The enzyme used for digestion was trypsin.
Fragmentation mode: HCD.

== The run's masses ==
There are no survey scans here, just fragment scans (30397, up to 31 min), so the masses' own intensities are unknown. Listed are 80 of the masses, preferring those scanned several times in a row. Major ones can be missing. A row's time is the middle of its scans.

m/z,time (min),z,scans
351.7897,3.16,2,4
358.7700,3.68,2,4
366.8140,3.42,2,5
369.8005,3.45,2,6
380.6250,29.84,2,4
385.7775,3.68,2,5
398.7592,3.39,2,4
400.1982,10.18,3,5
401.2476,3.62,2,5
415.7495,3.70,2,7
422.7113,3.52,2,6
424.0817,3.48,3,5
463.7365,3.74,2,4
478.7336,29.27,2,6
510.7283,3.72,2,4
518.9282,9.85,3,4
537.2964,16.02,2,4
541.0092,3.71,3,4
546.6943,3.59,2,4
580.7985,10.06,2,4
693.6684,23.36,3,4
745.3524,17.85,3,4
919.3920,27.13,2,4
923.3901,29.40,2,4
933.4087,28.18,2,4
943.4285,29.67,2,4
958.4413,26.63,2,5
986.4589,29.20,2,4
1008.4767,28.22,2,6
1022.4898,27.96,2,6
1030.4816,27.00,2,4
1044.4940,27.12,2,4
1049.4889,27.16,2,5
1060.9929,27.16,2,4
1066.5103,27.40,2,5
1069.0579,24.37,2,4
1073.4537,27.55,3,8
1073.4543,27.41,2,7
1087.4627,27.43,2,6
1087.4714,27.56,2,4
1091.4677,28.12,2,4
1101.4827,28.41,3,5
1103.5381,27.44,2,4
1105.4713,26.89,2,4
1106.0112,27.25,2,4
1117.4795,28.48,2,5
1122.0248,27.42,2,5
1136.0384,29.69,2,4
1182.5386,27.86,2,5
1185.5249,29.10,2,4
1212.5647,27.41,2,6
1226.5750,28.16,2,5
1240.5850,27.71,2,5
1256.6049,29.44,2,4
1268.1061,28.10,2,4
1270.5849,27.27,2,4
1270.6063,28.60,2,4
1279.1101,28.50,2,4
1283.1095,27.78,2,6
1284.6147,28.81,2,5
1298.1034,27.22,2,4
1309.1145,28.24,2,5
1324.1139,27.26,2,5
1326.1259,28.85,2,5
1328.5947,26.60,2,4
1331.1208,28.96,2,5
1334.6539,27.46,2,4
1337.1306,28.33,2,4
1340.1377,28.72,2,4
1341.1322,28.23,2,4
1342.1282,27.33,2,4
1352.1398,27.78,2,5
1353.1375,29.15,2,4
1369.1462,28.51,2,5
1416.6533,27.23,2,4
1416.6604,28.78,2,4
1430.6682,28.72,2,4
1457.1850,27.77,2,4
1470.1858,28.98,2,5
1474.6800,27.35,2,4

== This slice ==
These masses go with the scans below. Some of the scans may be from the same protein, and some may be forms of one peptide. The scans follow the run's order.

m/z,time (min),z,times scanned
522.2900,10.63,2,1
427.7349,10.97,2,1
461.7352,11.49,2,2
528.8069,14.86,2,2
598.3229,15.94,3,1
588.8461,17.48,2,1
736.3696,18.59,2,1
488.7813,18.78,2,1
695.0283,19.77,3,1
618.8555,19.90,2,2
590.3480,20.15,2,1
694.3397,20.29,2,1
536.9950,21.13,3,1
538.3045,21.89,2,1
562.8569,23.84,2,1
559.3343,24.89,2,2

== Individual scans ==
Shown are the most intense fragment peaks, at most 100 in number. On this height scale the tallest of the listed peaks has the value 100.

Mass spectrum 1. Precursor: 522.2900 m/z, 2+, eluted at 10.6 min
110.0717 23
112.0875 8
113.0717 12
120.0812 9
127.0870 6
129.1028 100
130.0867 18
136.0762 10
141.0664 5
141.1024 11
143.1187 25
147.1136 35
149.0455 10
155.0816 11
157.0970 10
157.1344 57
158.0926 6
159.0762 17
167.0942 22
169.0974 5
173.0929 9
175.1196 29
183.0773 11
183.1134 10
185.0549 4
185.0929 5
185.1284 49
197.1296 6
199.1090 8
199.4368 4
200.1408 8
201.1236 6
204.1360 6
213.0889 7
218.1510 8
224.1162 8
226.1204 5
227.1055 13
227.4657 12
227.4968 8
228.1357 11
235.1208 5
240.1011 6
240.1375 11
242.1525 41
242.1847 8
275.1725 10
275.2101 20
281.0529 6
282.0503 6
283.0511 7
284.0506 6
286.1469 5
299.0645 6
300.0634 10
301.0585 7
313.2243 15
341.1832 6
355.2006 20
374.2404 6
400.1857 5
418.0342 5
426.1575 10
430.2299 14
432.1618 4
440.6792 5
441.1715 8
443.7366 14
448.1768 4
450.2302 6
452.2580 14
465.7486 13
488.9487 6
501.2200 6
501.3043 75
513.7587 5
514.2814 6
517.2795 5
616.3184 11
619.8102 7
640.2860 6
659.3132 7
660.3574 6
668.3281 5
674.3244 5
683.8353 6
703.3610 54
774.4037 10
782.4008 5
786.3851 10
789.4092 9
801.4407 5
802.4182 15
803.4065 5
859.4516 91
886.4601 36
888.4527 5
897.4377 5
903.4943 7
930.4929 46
Assignment: LAGVSDPEKK
Chance of being right: 99%
Annotated peaks:
ion	m/z
y1-H2O	129.1028
y1-NH3	130.0867
y1	147.1136
a2	157.1344
b2	185.1284
internal-AGV	228.1357
b3	242.1525
y2	275.2101
internal-PEK	355.2006
y8++	430.2299
y9++	465.7486
y4	501.3043
y6	703.3610
y7	802.4182
y8	859.4516
y9	930.4929

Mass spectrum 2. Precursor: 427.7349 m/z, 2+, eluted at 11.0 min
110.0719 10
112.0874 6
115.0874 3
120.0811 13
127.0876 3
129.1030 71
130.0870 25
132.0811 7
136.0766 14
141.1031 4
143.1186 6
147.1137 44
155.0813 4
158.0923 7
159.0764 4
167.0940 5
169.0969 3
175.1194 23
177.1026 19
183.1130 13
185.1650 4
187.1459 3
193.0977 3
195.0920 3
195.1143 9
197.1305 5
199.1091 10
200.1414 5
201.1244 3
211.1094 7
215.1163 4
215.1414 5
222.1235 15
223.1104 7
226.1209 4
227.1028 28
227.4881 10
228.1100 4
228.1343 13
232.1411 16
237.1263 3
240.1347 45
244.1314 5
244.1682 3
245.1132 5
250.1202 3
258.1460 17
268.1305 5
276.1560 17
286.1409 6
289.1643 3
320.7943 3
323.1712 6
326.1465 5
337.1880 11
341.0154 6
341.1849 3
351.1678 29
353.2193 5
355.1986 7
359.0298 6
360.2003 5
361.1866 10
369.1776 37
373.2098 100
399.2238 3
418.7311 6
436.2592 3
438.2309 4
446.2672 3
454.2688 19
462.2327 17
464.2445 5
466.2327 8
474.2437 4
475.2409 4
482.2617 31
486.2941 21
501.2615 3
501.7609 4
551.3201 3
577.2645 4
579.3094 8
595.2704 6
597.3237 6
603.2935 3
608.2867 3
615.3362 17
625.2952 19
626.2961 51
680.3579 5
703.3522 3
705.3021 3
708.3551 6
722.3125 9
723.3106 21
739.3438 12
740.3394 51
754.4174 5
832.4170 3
Assignment: (pyro)-QKELPEK
Chance of being right: 99%
Annotated peaks:
ion	m/z
y1-H2O	129.1030
y1-NH3	130.0870
y1	147.1137
b2-H2O	222.1235
b2-NH3	223.1104
b2	240.1347
y2-H2O	258.1460
y2	276.1560
a3	341.1849
b3-H2O	351.1678
y3-H2O	355.1986
b3	369.1776
y3	373.2098
precursor-H2O++	418.7311
a4	454.2688
b4	482.2617
y4	486.2941
a5	551.3201
b5	579.3094
y5-H2O	597.3237
y5	615.3362
a6	680.3579
b6	708.3551

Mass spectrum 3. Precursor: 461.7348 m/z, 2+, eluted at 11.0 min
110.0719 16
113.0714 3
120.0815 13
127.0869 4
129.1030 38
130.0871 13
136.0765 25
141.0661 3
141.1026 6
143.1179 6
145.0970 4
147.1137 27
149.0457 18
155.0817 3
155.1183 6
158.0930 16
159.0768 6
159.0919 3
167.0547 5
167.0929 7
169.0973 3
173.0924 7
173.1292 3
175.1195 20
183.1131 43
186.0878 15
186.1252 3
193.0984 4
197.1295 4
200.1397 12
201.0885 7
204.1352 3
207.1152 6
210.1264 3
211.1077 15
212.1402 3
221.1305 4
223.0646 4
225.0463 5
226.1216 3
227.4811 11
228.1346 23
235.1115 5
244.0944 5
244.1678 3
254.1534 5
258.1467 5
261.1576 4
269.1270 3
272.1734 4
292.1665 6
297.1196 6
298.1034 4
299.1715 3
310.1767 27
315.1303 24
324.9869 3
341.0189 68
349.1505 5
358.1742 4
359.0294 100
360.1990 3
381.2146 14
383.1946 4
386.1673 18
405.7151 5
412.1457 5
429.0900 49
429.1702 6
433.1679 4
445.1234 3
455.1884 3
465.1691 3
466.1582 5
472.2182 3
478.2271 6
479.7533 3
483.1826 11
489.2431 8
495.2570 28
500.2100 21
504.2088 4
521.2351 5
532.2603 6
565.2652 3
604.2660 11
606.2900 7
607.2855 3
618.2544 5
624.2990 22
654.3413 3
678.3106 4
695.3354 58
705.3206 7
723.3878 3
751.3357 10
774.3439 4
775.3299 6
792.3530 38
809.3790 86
Assignment: INAENAYK
Chance of being right: 99%
Annotated peaks:
ion	m/z
y1-H2O	129.1030
y1-NH3	130.0871
imm. Y	136.0765
y1	147.1137
a2	200.1397
b2-H2O	210.1264
b2-NH3	211.1077
b2	228.1346
y2-H2O	292.1665
internal-NAE-H2O	297.1196
b3	299.1715
y2	310.1767
internal-NAE	315.1303
internal-NAY	349.1505
y3	381.2146
internal-AENA	386.1673
internal-NAEN	429.1702
y4-NH3	478.2271
y4	495.2570
y5-H2O	606.2900
y5	624.2990
y6-NH3	678.3106
y6	695.3354
y7-NH3	792.3530
y7	809.3790

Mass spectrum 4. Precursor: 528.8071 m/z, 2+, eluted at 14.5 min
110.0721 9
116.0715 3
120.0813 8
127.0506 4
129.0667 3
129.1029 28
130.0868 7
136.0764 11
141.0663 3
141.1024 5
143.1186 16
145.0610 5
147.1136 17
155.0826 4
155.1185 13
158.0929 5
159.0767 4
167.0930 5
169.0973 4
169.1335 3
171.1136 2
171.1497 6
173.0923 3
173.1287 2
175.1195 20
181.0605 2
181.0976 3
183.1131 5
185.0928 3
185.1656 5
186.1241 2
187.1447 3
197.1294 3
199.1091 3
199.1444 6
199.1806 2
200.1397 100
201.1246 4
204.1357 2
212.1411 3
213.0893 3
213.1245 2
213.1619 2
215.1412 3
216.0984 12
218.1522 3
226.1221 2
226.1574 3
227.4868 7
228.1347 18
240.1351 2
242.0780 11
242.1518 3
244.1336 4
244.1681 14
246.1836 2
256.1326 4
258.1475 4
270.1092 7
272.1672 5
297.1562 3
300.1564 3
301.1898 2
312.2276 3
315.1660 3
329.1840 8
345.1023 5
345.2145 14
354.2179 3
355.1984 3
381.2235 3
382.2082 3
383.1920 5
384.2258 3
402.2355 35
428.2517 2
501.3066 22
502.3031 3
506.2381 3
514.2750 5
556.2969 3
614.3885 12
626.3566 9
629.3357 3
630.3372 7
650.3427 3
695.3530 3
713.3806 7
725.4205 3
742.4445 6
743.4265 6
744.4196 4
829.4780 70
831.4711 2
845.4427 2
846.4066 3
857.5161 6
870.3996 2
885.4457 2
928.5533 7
Assignment: (cam)-AVSQIVGPTK
Chance of being right: 85%
Annotated peaks:
ion	m/z
b1	129.0667
y1-H2O	129.1029
y1-NH3	130.0868
y1	147.1136
internal-GP	155.0826
internal-PT-CO	171.1136
internal-PT-H2O	181.0976
internal-IV-CO	185.1656
internal-PT	199.1091
a2	200.1397
internal-IV	213.1619
internal-SQ	216.0984
b2	228.1347
y5-H2O++	242.1518
b3-H2O	297.1562
b3	315.1660
internal-SQI	329.1840
y3	345.2145
internal-VGPT	355.1984
y4-H2O	384.2258
y4	402.2355
internal-VSQI	428.2517
y5	501.3066
y6	614.3885
y7-NH3	725.4205
y7	742.4445
y8	829.4780
y9	928.5533

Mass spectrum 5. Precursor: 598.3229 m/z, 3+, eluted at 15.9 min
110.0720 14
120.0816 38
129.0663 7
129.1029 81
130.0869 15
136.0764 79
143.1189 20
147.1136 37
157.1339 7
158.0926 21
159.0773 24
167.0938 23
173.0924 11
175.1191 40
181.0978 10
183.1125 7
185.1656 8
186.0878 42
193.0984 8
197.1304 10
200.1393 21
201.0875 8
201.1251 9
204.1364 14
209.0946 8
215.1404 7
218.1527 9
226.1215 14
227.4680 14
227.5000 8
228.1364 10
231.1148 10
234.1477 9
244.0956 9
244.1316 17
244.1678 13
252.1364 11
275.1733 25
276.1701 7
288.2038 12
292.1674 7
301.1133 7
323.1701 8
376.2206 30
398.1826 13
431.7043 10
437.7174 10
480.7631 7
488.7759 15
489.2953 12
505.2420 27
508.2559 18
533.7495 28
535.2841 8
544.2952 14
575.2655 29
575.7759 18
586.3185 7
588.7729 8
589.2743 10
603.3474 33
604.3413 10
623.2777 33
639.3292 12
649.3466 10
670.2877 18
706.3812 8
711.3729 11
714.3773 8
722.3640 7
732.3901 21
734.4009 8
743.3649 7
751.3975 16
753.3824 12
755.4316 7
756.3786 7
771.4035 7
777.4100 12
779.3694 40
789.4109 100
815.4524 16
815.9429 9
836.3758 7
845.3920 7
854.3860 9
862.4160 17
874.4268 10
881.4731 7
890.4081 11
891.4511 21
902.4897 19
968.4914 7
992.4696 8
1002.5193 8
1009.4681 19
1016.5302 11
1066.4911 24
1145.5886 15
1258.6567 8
Assignment: YKDKIENLGENLTGAK
Chance of being right: 99%
Annotated peaks:
ion	m/z
y1-H2O	129.1029
y1-NH3	130.0869
imm. Y	136.0764
y1	147.1136
y2-H2O	200.1393
y2-NH3	201.1251
y2	218.1527
y3	275.1733
b2	292.1674
internal-GEN	301.1133
y4	376.2206
b7-NH3++	437.7174
y5	489.2953
b4	535.2841
y6-NH3	586.3185
y6	603.3474
y7-H2O	714.3773
y7	732.3901
y14++	751.3975
y8-H2O	771.4035
b6	777.4100
y8	789.4109
y15++	815.4524
b7-NH3	874.4268
b7	891.4511
y9	902.4897
y10	1016.5302
y11	1145.5886
y12	1258.6567

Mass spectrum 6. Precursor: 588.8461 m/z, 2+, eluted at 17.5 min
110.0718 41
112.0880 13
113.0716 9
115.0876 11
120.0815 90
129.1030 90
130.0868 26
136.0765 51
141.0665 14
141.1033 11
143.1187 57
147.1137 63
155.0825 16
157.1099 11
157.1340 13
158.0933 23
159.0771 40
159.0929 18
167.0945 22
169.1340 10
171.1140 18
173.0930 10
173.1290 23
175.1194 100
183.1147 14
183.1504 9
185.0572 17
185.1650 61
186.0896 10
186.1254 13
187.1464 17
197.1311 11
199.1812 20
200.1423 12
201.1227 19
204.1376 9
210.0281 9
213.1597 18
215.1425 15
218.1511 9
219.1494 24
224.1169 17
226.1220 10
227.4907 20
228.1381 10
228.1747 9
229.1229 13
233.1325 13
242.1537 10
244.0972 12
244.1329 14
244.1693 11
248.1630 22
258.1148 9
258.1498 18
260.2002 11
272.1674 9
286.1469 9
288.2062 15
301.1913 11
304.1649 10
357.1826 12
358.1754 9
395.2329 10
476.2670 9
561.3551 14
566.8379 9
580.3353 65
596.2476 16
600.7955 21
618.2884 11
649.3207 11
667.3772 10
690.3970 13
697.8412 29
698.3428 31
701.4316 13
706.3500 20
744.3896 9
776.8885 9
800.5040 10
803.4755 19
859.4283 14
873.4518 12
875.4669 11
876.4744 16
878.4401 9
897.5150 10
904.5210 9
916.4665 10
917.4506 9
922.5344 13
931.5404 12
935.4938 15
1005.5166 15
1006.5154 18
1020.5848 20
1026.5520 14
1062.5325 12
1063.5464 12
Assignment: RGYVLTLQAR
Chance of being right: 99%
Annotated peaks:
ion	m/z
imm. R-NH3	112.0880
imm. Y	136.0765
y1-H2O	157.1099
y1-NH3	158.0933
y1	175.1194
b4	476.2670
precursor-NH3++	580.3353
b6	690.3970
y6	701.4316
y7	800.5040
b7	803.4755
b8	931.5404
y9	1020.5848

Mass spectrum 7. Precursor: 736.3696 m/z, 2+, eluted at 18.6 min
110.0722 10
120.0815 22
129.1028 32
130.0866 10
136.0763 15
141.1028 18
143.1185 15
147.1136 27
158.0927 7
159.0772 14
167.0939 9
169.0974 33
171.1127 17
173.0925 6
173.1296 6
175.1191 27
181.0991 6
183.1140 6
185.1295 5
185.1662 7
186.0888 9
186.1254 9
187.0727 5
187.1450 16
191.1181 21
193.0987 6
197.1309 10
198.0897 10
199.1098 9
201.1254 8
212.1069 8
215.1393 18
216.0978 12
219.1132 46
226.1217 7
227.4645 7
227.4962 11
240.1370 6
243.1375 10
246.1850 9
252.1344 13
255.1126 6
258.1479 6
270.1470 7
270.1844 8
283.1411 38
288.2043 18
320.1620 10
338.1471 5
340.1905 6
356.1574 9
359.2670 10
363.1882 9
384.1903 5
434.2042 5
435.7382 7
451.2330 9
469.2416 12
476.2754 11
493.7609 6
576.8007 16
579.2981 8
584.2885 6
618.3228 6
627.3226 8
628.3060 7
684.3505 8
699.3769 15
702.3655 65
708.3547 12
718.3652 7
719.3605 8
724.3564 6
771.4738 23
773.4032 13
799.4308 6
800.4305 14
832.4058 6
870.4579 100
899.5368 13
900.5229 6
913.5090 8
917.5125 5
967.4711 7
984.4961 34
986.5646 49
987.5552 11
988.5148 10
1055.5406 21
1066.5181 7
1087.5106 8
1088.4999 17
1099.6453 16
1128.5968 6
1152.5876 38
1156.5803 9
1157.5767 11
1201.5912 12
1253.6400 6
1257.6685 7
Assignment: FATPANPAPELSEK
Chance of being right: 90%
Annotated peaks:
ion	m/z
imm. F	120.0815
y1-H2O	129.1028
y1-NH3	130.0866
y1	147.1136
a2	191.1181
b2	219.1132
internal-ATP-H2O	252.1344
y2-H2O	258.1479
internal-ATP	270.1470
internal-PAN	283.1411
b3	320.1620
y3	363.1882
internal-TPAN	384.1903
y8++	435.7382
internal-PANPA	451.2330
y4	476.2754
y11++	576.8007
b6-H2O	584.2885
y12-H2O++	618.3228
y12++	627.3226
y6-H2O	684.3505
y6	702.3655
y7	773.4032
y8	870.4579
y9-NH3	967.4711
y9	984.4961
y10	1055.5406
y11	1152.5876
y12	1253.6400

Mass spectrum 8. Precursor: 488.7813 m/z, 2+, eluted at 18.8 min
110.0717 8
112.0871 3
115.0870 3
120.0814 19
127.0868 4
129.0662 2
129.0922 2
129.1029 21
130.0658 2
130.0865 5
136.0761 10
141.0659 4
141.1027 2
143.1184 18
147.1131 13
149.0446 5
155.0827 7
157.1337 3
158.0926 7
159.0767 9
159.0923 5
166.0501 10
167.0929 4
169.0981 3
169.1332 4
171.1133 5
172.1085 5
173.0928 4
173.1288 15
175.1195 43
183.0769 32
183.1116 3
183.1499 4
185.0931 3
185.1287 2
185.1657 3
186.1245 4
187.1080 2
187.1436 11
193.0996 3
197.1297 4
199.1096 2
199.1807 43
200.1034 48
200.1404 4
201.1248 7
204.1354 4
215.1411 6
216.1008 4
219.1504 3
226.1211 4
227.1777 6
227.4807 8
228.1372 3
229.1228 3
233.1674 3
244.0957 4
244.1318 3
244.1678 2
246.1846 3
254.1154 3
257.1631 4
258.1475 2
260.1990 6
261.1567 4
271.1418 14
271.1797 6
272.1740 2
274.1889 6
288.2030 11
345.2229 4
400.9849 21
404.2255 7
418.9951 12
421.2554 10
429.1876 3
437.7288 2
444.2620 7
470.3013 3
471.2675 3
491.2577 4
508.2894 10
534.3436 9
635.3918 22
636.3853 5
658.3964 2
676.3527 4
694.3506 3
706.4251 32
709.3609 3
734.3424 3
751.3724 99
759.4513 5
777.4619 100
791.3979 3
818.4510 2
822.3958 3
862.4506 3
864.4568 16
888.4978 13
Assignment: AQAATIFVR
Chance of being right: 99%
Annotated peaks:
ion	m/z
imm. R-NH3	112.0871
imm. F	120.0814
internal-AT-H2O	155.0827
y1-NH3	158.0926
a2	172.1085
internal-AT	173.0928
y1	175.1195
b2-NH3	183.0769
internal-TI-CO	187.1436
internal-TI-H2O	197.1297
b2	200.1034
internal-TI	215.1411
internal-AAT-H2O	226.1211
internal-AAT	244.1318
b3-NH3	254.1154
y2-NH3	257.1631
b3	271.1418
y2	274.1889
y3-NH3	404.2255
y3	421.2554
y8-H2O++	444.2620
y4	534.3436
y5	635.3918
y6	706.4251
y7-H2O	759.4513
y7	777.4619
y8-NH3	888.4978

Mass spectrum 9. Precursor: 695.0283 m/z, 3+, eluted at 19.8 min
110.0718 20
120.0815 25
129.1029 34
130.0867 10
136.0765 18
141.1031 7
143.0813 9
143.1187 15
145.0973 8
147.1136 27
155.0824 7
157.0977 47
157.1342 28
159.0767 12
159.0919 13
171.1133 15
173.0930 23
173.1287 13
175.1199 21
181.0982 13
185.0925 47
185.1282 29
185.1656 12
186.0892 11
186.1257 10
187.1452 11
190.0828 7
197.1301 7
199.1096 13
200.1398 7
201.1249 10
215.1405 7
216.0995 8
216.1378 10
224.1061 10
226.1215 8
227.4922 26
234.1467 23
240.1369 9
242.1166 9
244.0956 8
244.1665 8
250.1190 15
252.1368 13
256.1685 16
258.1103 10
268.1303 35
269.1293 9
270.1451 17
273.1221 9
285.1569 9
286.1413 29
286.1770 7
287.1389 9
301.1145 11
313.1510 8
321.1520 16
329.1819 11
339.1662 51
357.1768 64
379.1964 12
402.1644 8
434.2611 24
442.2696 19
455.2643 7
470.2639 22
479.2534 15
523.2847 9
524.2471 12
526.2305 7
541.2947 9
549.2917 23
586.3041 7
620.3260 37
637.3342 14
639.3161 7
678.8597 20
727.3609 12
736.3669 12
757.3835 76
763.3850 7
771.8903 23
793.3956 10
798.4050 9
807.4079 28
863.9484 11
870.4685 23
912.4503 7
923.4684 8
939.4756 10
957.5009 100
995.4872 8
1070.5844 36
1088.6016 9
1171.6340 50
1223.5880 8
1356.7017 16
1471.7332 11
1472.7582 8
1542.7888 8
Assignment: SPTAIAADGQTLSIHADLSSK
Chance of being right: 99%
Annotated peaks:
ion	m/z
imm. H	110.0718
y1-H2O	129.1029
y1-NH3	130.0867
internal-AA	143.0813
internal-TA-CO	145.0973
y1	147.1136
internal-TA-H2O	155.0824
a2	157.0977
internal-AI-CO	157.1342
internal-PT-CO	171.1133
internal-TA	173.0930
internal-LS-CO	173.1287
internal-PT-H2O	181.0982
b2	185.0925
internal-AI	185.1282
internal-GQ	186.0892
internal-TL-CO	187.1452
internal-TL-H2O	197.1301
internal-PT	199.1096
internal-LS	201.1249
internal-TL	215.1405
y2-H2O	216.1378
y2	234.1467
internal-PTA-H2O	252.1368
internal-AAD	258.1103
b3-H2O	268.1303
internal-PTA	270.1451
b3	286.1413
internal-TAI	286.1770
internal-DGQ	301.1145
a4	329.1819
b4-H2O	339.1662
b4	357.1768
y7++	379.1964
internal-DGQT	402.1644
y4	434.2611
a5	442.2696
b5	470.2639
y9++	479.2534
b6-H2O	523.2847
b6	541.2947
y5	549.2917
y6	620.3260
y13++	678.8597
b8	727.3609
y14++	736.3669
y7	757.3835
y15-NH3++	763.3850
y15++	771.8903
y16-H2O++	798.4050
y16++	807.4079
y17++	863.9484
y8	870.4685
b10	912.4503
y9	957.5009
b11-H2O	995.4872
y10	1070.5844
y11	1171.6340
y13	1356.7017
y14	1471.7332
y15	1542.7888

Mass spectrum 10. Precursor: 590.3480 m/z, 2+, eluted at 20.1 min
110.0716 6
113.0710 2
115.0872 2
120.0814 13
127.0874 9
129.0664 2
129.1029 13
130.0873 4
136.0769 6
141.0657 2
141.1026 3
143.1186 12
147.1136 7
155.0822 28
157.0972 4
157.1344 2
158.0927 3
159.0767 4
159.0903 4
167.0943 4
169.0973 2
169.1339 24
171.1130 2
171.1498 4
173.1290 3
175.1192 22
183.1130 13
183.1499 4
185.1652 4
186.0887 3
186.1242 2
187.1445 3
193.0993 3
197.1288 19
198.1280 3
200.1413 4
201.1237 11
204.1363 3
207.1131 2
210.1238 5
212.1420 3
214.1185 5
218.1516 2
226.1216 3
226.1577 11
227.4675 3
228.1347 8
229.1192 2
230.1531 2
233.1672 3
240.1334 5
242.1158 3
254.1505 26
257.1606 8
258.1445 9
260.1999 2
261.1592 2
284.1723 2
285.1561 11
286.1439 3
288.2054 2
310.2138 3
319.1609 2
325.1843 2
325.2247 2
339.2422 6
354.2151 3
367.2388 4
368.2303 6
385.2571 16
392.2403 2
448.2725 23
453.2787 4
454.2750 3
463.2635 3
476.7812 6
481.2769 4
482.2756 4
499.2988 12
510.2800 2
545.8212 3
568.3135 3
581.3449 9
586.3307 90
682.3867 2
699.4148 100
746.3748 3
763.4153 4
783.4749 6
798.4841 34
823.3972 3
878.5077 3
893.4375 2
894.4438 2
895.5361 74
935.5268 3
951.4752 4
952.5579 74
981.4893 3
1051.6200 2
Assignment: AGVGPVISNPIR
Chance of being right: 99%
Annotated peaks:
ion	m/z
internal-GP-CO	127.0874
b2	129.0664
internal-GV-CO	129.1029
internal-GP	155.0822
internal-GV	157.0972
y1-NH3	158.0927
internal-PV-CO	169.1339
internal-IS-CO	173.1290
y1	175.1192
internal-IS-H2O	183.1130
internal-PV	197.1288
a3	200.1413
internal-IS	201.1237
b3-H2O	210.1238
internal-GVG	214.1185
b3	228.1347
internal-VGP	254.1505
a4	257.1606
b4	285.1561
y2	288.2054
internal-PVI	310.2138
y3-NH3	368.2303
y3	385.2571
y8++	448.2725
a6	453.2787
b6-H2O	463.2635
y9++	476.7812
b6	481.2769
y4-NH3	482.2756
y4	499.2988
y11-H2O++	545.8212
precursor-H2O++	581.3449
y5	586.3307
y6-NH3	682.3867
y6	699.4148
y7	798.4841
y8-NH3	878.5077
y8	895.5361
y9-NH3	935.5268
y9	952.5579
y10	1051.6200

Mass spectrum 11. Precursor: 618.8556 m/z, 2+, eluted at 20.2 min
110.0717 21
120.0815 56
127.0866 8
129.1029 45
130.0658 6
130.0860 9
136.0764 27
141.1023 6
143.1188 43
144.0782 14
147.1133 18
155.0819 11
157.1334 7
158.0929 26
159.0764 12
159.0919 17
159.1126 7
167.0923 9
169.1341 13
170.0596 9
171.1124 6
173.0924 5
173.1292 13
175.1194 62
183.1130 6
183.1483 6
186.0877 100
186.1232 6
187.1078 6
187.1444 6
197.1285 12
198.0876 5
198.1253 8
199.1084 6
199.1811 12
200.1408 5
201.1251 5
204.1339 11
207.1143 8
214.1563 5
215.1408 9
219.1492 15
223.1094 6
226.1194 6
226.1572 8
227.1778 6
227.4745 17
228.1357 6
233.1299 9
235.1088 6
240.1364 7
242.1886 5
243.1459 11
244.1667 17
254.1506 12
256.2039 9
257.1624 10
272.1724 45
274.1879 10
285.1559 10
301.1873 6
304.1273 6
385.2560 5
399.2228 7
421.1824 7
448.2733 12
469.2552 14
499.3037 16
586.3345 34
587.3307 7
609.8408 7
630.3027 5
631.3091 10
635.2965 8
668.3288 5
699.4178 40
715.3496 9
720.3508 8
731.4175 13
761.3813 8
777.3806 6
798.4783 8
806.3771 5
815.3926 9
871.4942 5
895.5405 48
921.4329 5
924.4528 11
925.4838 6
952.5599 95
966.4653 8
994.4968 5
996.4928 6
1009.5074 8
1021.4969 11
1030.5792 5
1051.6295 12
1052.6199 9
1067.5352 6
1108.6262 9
Compared with scan 10, this peptide measures about 57.02 Da heavier. Recurring here: scan 10's y4, y5, y6, y7, y8, y8++, y9 and y10. Shifted by that mass: that scan's b2 to 186.0877, b3 to 285.1559.
Assignment: (cam)-AGVGPVISNPIR
Chance of being right: 70%
Annotated peaks:
ion	m/z
a2	158.0929
y1	175.1194
b2	186.0877
internal-VGP	254.1506
a3	257.1624
b3	285.1559
y3	385.2560
y8++	448.2733
y4	499.3037
y5	586.3345
y6	699.4178
y7	798.4783
y8	895.5405
y9	952.5599
y10	1051.6295

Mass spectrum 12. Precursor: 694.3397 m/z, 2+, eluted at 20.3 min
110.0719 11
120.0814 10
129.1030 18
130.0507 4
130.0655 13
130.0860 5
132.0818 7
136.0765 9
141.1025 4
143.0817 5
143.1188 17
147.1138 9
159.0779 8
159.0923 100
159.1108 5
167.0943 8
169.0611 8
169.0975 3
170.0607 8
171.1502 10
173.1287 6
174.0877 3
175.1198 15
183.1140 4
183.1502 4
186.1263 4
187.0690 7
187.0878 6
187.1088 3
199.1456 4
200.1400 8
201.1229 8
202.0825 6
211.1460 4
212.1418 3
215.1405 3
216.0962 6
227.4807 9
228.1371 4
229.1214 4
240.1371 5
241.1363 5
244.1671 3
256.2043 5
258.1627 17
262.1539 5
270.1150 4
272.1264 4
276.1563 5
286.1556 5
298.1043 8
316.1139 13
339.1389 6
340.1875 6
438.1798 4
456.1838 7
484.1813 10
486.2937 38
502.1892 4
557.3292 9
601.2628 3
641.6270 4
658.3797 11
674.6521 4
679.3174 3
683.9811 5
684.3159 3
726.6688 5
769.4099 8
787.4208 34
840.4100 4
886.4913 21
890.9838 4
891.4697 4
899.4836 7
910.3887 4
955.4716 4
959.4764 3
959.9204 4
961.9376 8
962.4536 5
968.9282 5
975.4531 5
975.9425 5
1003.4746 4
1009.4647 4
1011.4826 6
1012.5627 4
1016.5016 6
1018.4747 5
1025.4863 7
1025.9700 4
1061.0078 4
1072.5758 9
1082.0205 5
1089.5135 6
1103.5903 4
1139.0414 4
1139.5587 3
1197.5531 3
Assignment: EGEWVETAPLEK
Chance of being right: 99%
Annotated peaks:
ion	m/z
y1-H2O	129.1030
y1-NH3	130.0860
internal-AP-CO	141.1025
y1	147.1138
a2	159.0779
imm. W	159.0923
b2-H2O	169.0611
internal-AP	169.0975
internal-PL-CO	183.1502
b2	187.0690
internal-PL	211.1460
internal-WV-CO	258.1627
y2	276.1563
internal-WV	286.1556
b3-H2O	298.1043
b3	316.1139
internal-PLE	340.1875
b4-H2O	484.1813
y4	486.2937
b4	502.1892
y5	557.3292
b5	601.2628
y6	658.3797
y7-H2O	769.4099
y7	787.4208
y8	886.4913
y9	1072.5758

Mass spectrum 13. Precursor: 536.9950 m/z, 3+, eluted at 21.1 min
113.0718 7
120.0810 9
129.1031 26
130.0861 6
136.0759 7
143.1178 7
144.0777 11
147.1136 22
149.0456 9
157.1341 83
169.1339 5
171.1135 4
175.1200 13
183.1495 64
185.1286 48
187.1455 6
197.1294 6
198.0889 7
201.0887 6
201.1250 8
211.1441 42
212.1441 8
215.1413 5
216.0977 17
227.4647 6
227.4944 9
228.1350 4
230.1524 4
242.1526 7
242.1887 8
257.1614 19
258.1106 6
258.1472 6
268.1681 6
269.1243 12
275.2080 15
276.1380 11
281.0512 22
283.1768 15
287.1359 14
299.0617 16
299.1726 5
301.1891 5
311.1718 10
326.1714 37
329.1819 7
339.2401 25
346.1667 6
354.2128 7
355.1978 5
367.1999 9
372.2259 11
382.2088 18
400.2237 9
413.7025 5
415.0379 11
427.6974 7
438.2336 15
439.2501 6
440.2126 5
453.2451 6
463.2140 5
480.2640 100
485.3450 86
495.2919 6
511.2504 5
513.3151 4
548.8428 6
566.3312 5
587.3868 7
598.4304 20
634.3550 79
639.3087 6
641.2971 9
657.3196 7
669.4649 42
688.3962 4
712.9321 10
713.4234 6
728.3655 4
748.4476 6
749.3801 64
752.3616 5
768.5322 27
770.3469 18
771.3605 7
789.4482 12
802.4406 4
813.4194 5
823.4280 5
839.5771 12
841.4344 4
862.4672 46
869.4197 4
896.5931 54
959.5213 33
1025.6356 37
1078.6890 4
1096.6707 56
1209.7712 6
Assignment: LAGGTIAEGAVALPLKK
Chance of being right: 99%
Annotated peaks:
ion	m/z
y1-H2O	129.1031
y1-NH3	130.0861
y1	147.1136
a2	157.1341
b2	185.1286
internal-GGT-H2O	198.0889
internal-GGT	216.0977
internal-GAV	228.1350
b3	242.1526
internal-AEG	258.1106
y2	275.2080
internal-AGGT	287.1359
b4	299.1726
internal-GGTI	329.1819
internal-PLK	339.2401
a5	372.2259
b5-H2O	382.2088
b5	400.2237
y4	485.3450
b6-H2O	495.2919
y10++	513.3151
y11++	548.8428
b7-H2O	566.3312
y5	598.4304
y6	669.4649
y15++	712.9321
y16++	748.4476
y7	768.5322
b10-H2O	823.4280
y8	839.5771
b10	841.4344
y9	896.5931
y10	1025.6356
y11	1096.6707
y12	1209.7712

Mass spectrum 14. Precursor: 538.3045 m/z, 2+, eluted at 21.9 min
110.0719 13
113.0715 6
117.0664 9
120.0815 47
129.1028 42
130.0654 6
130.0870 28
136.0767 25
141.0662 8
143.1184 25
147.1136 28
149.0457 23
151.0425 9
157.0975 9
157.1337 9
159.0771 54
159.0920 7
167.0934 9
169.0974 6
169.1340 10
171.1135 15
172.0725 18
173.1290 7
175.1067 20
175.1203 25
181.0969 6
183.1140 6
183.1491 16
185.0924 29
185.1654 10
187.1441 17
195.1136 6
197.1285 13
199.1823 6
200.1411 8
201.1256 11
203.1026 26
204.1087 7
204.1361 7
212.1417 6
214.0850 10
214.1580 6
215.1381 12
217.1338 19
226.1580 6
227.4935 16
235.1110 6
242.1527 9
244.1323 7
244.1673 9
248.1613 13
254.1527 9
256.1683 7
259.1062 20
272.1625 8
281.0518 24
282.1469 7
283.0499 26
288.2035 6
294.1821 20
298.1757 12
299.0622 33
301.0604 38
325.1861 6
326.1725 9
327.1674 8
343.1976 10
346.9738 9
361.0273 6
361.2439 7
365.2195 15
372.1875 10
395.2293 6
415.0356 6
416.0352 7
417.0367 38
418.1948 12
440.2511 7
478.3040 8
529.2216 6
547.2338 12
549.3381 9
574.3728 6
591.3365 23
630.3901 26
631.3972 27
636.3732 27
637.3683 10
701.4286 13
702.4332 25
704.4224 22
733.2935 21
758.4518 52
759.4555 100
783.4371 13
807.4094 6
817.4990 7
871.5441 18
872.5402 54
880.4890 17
Assignment: (cam)-SNIITEITK
Chance of being right: 35%
Annotated peaks:
ion	m/z
a1	117.0664
y1-H2O	129.1028
y1-NH3	130.0870
y1	147.1136
y2	248.1613
b2	259.1062
y3	361.2439
b3	372.1875
y5	591.3365
y6	704.4224
y7	817.4990

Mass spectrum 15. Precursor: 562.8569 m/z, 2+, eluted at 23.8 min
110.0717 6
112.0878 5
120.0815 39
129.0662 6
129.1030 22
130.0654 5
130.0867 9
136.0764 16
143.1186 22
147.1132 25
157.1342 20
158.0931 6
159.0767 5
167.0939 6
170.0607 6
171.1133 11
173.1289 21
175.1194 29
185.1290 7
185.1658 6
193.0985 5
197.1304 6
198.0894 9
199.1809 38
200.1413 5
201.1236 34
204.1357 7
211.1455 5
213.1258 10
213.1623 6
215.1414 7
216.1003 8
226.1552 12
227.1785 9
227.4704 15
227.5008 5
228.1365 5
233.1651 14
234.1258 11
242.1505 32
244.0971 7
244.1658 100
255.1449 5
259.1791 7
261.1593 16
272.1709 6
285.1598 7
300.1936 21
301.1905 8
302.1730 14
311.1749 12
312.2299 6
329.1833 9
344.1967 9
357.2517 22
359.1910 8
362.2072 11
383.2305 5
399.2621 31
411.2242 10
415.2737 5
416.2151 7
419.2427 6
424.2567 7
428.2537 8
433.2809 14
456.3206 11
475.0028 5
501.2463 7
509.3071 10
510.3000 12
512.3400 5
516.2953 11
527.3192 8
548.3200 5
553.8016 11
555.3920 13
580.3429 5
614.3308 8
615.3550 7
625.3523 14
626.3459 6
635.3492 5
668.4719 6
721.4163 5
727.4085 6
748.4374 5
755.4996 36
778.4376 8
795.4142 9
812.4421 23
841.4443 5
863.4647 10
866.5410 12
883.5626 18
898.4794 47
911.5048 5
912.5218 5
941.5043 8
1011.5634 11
Assignment: AGIQSIVVIPK
Chance of being right: 99%
Annotated peaks:
ion	m/z
b2	129.0662
y1-H2O	129.1030
y1-NH3	130.0867
y1	147.1132
y2-H2O	226.1552
b3	242.1505
y2	244.1658
internal-SIV	300.1936
internal-IQS-H2O	311.1749
internal-IVV	312.2299
internal-IQS	329.1833
y3	357.2517
internal-SIVV	399.2621
internal-QSIV	428.2537
y8-H2O++	433.2809
y4	456.3206
y5	555.3920
y6	668.4719
y7	755.4996
y8-NH3	866.5410
y8	883.5626

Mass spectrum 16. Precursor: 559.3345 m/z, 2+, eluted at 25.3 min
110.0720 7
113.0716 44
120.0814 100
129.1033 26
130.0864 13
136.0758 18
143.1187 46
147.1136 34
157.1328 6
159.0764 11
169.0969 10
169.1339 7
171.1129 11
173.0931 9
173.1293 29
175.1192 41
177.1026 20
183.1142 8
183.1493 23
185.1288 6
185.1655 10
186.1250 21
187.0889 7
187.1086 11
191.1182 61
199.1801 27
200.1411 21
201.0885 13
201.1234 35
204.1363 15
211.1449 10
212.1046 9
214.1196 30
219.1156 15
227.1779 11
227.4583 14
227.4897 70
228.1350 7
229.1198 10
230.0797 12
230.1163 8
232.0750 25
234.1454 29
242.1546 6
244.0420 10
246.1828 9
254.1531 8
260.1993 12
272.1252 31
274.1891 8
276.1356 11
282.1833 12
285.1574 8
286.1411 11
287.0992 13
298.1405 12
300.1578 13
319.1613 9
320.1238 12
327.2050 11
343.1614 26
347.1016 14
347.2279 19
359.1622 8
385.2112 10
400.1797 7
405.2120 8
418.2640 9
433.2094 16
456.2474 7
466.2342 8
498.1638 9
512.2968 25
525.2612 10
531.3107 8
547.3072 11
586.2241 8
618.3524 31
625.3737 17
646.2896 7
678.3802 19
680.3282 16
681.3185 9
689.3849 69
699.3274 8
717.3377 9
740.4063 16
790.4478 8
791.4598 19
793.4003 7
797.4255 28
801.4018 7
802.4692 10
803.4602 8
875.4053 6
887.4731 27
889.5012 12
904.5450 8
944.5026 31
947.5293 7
Assignment: VNLLFGDIVK
Chance of being right: 99%
Annotated peaks:
ion	m/z
imm. F	120.0814
y1-H2O	129.1033
y1-NH3	130.0864
y1	147.1136
a2	186.1250
b2	214.1196
y2	246.1828
b3	327.2050
y5	531.3107
y6	678.3802
y7	791.4598
y8	904.5450

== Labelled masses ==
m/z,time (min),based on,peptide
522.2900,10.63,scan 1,LAGVSDPEKK
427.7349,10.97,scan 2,(pyro)-QKELPEK
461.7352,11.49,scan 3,INAENAYK
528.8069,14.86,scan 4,(cam)-AVSQIVGPTK
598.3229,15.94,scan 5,YKDKIENLGENLTGAK
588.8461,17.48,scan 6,RGYVLTLQAR
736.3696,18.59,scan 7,FATPANPAPELSEK
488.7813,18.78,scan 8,AQAATIFVR
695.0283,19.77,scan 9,SPTAIAADGQTLSIHADLSSK
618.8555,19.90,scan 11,(cam)-AGVGPVISNPIR (uncertain)
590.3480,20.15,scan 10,AGVGPVISNPIR
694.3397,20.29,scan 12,EGEWVETAPLEK
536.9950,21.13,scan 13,LAGGTIAEGAVALPLKK
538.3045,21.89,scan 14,(cam)-SNIITEITK (only a guess)
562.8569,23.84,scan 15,AGIQSIVVIPK
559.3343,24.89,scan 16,VNLLFGDIVK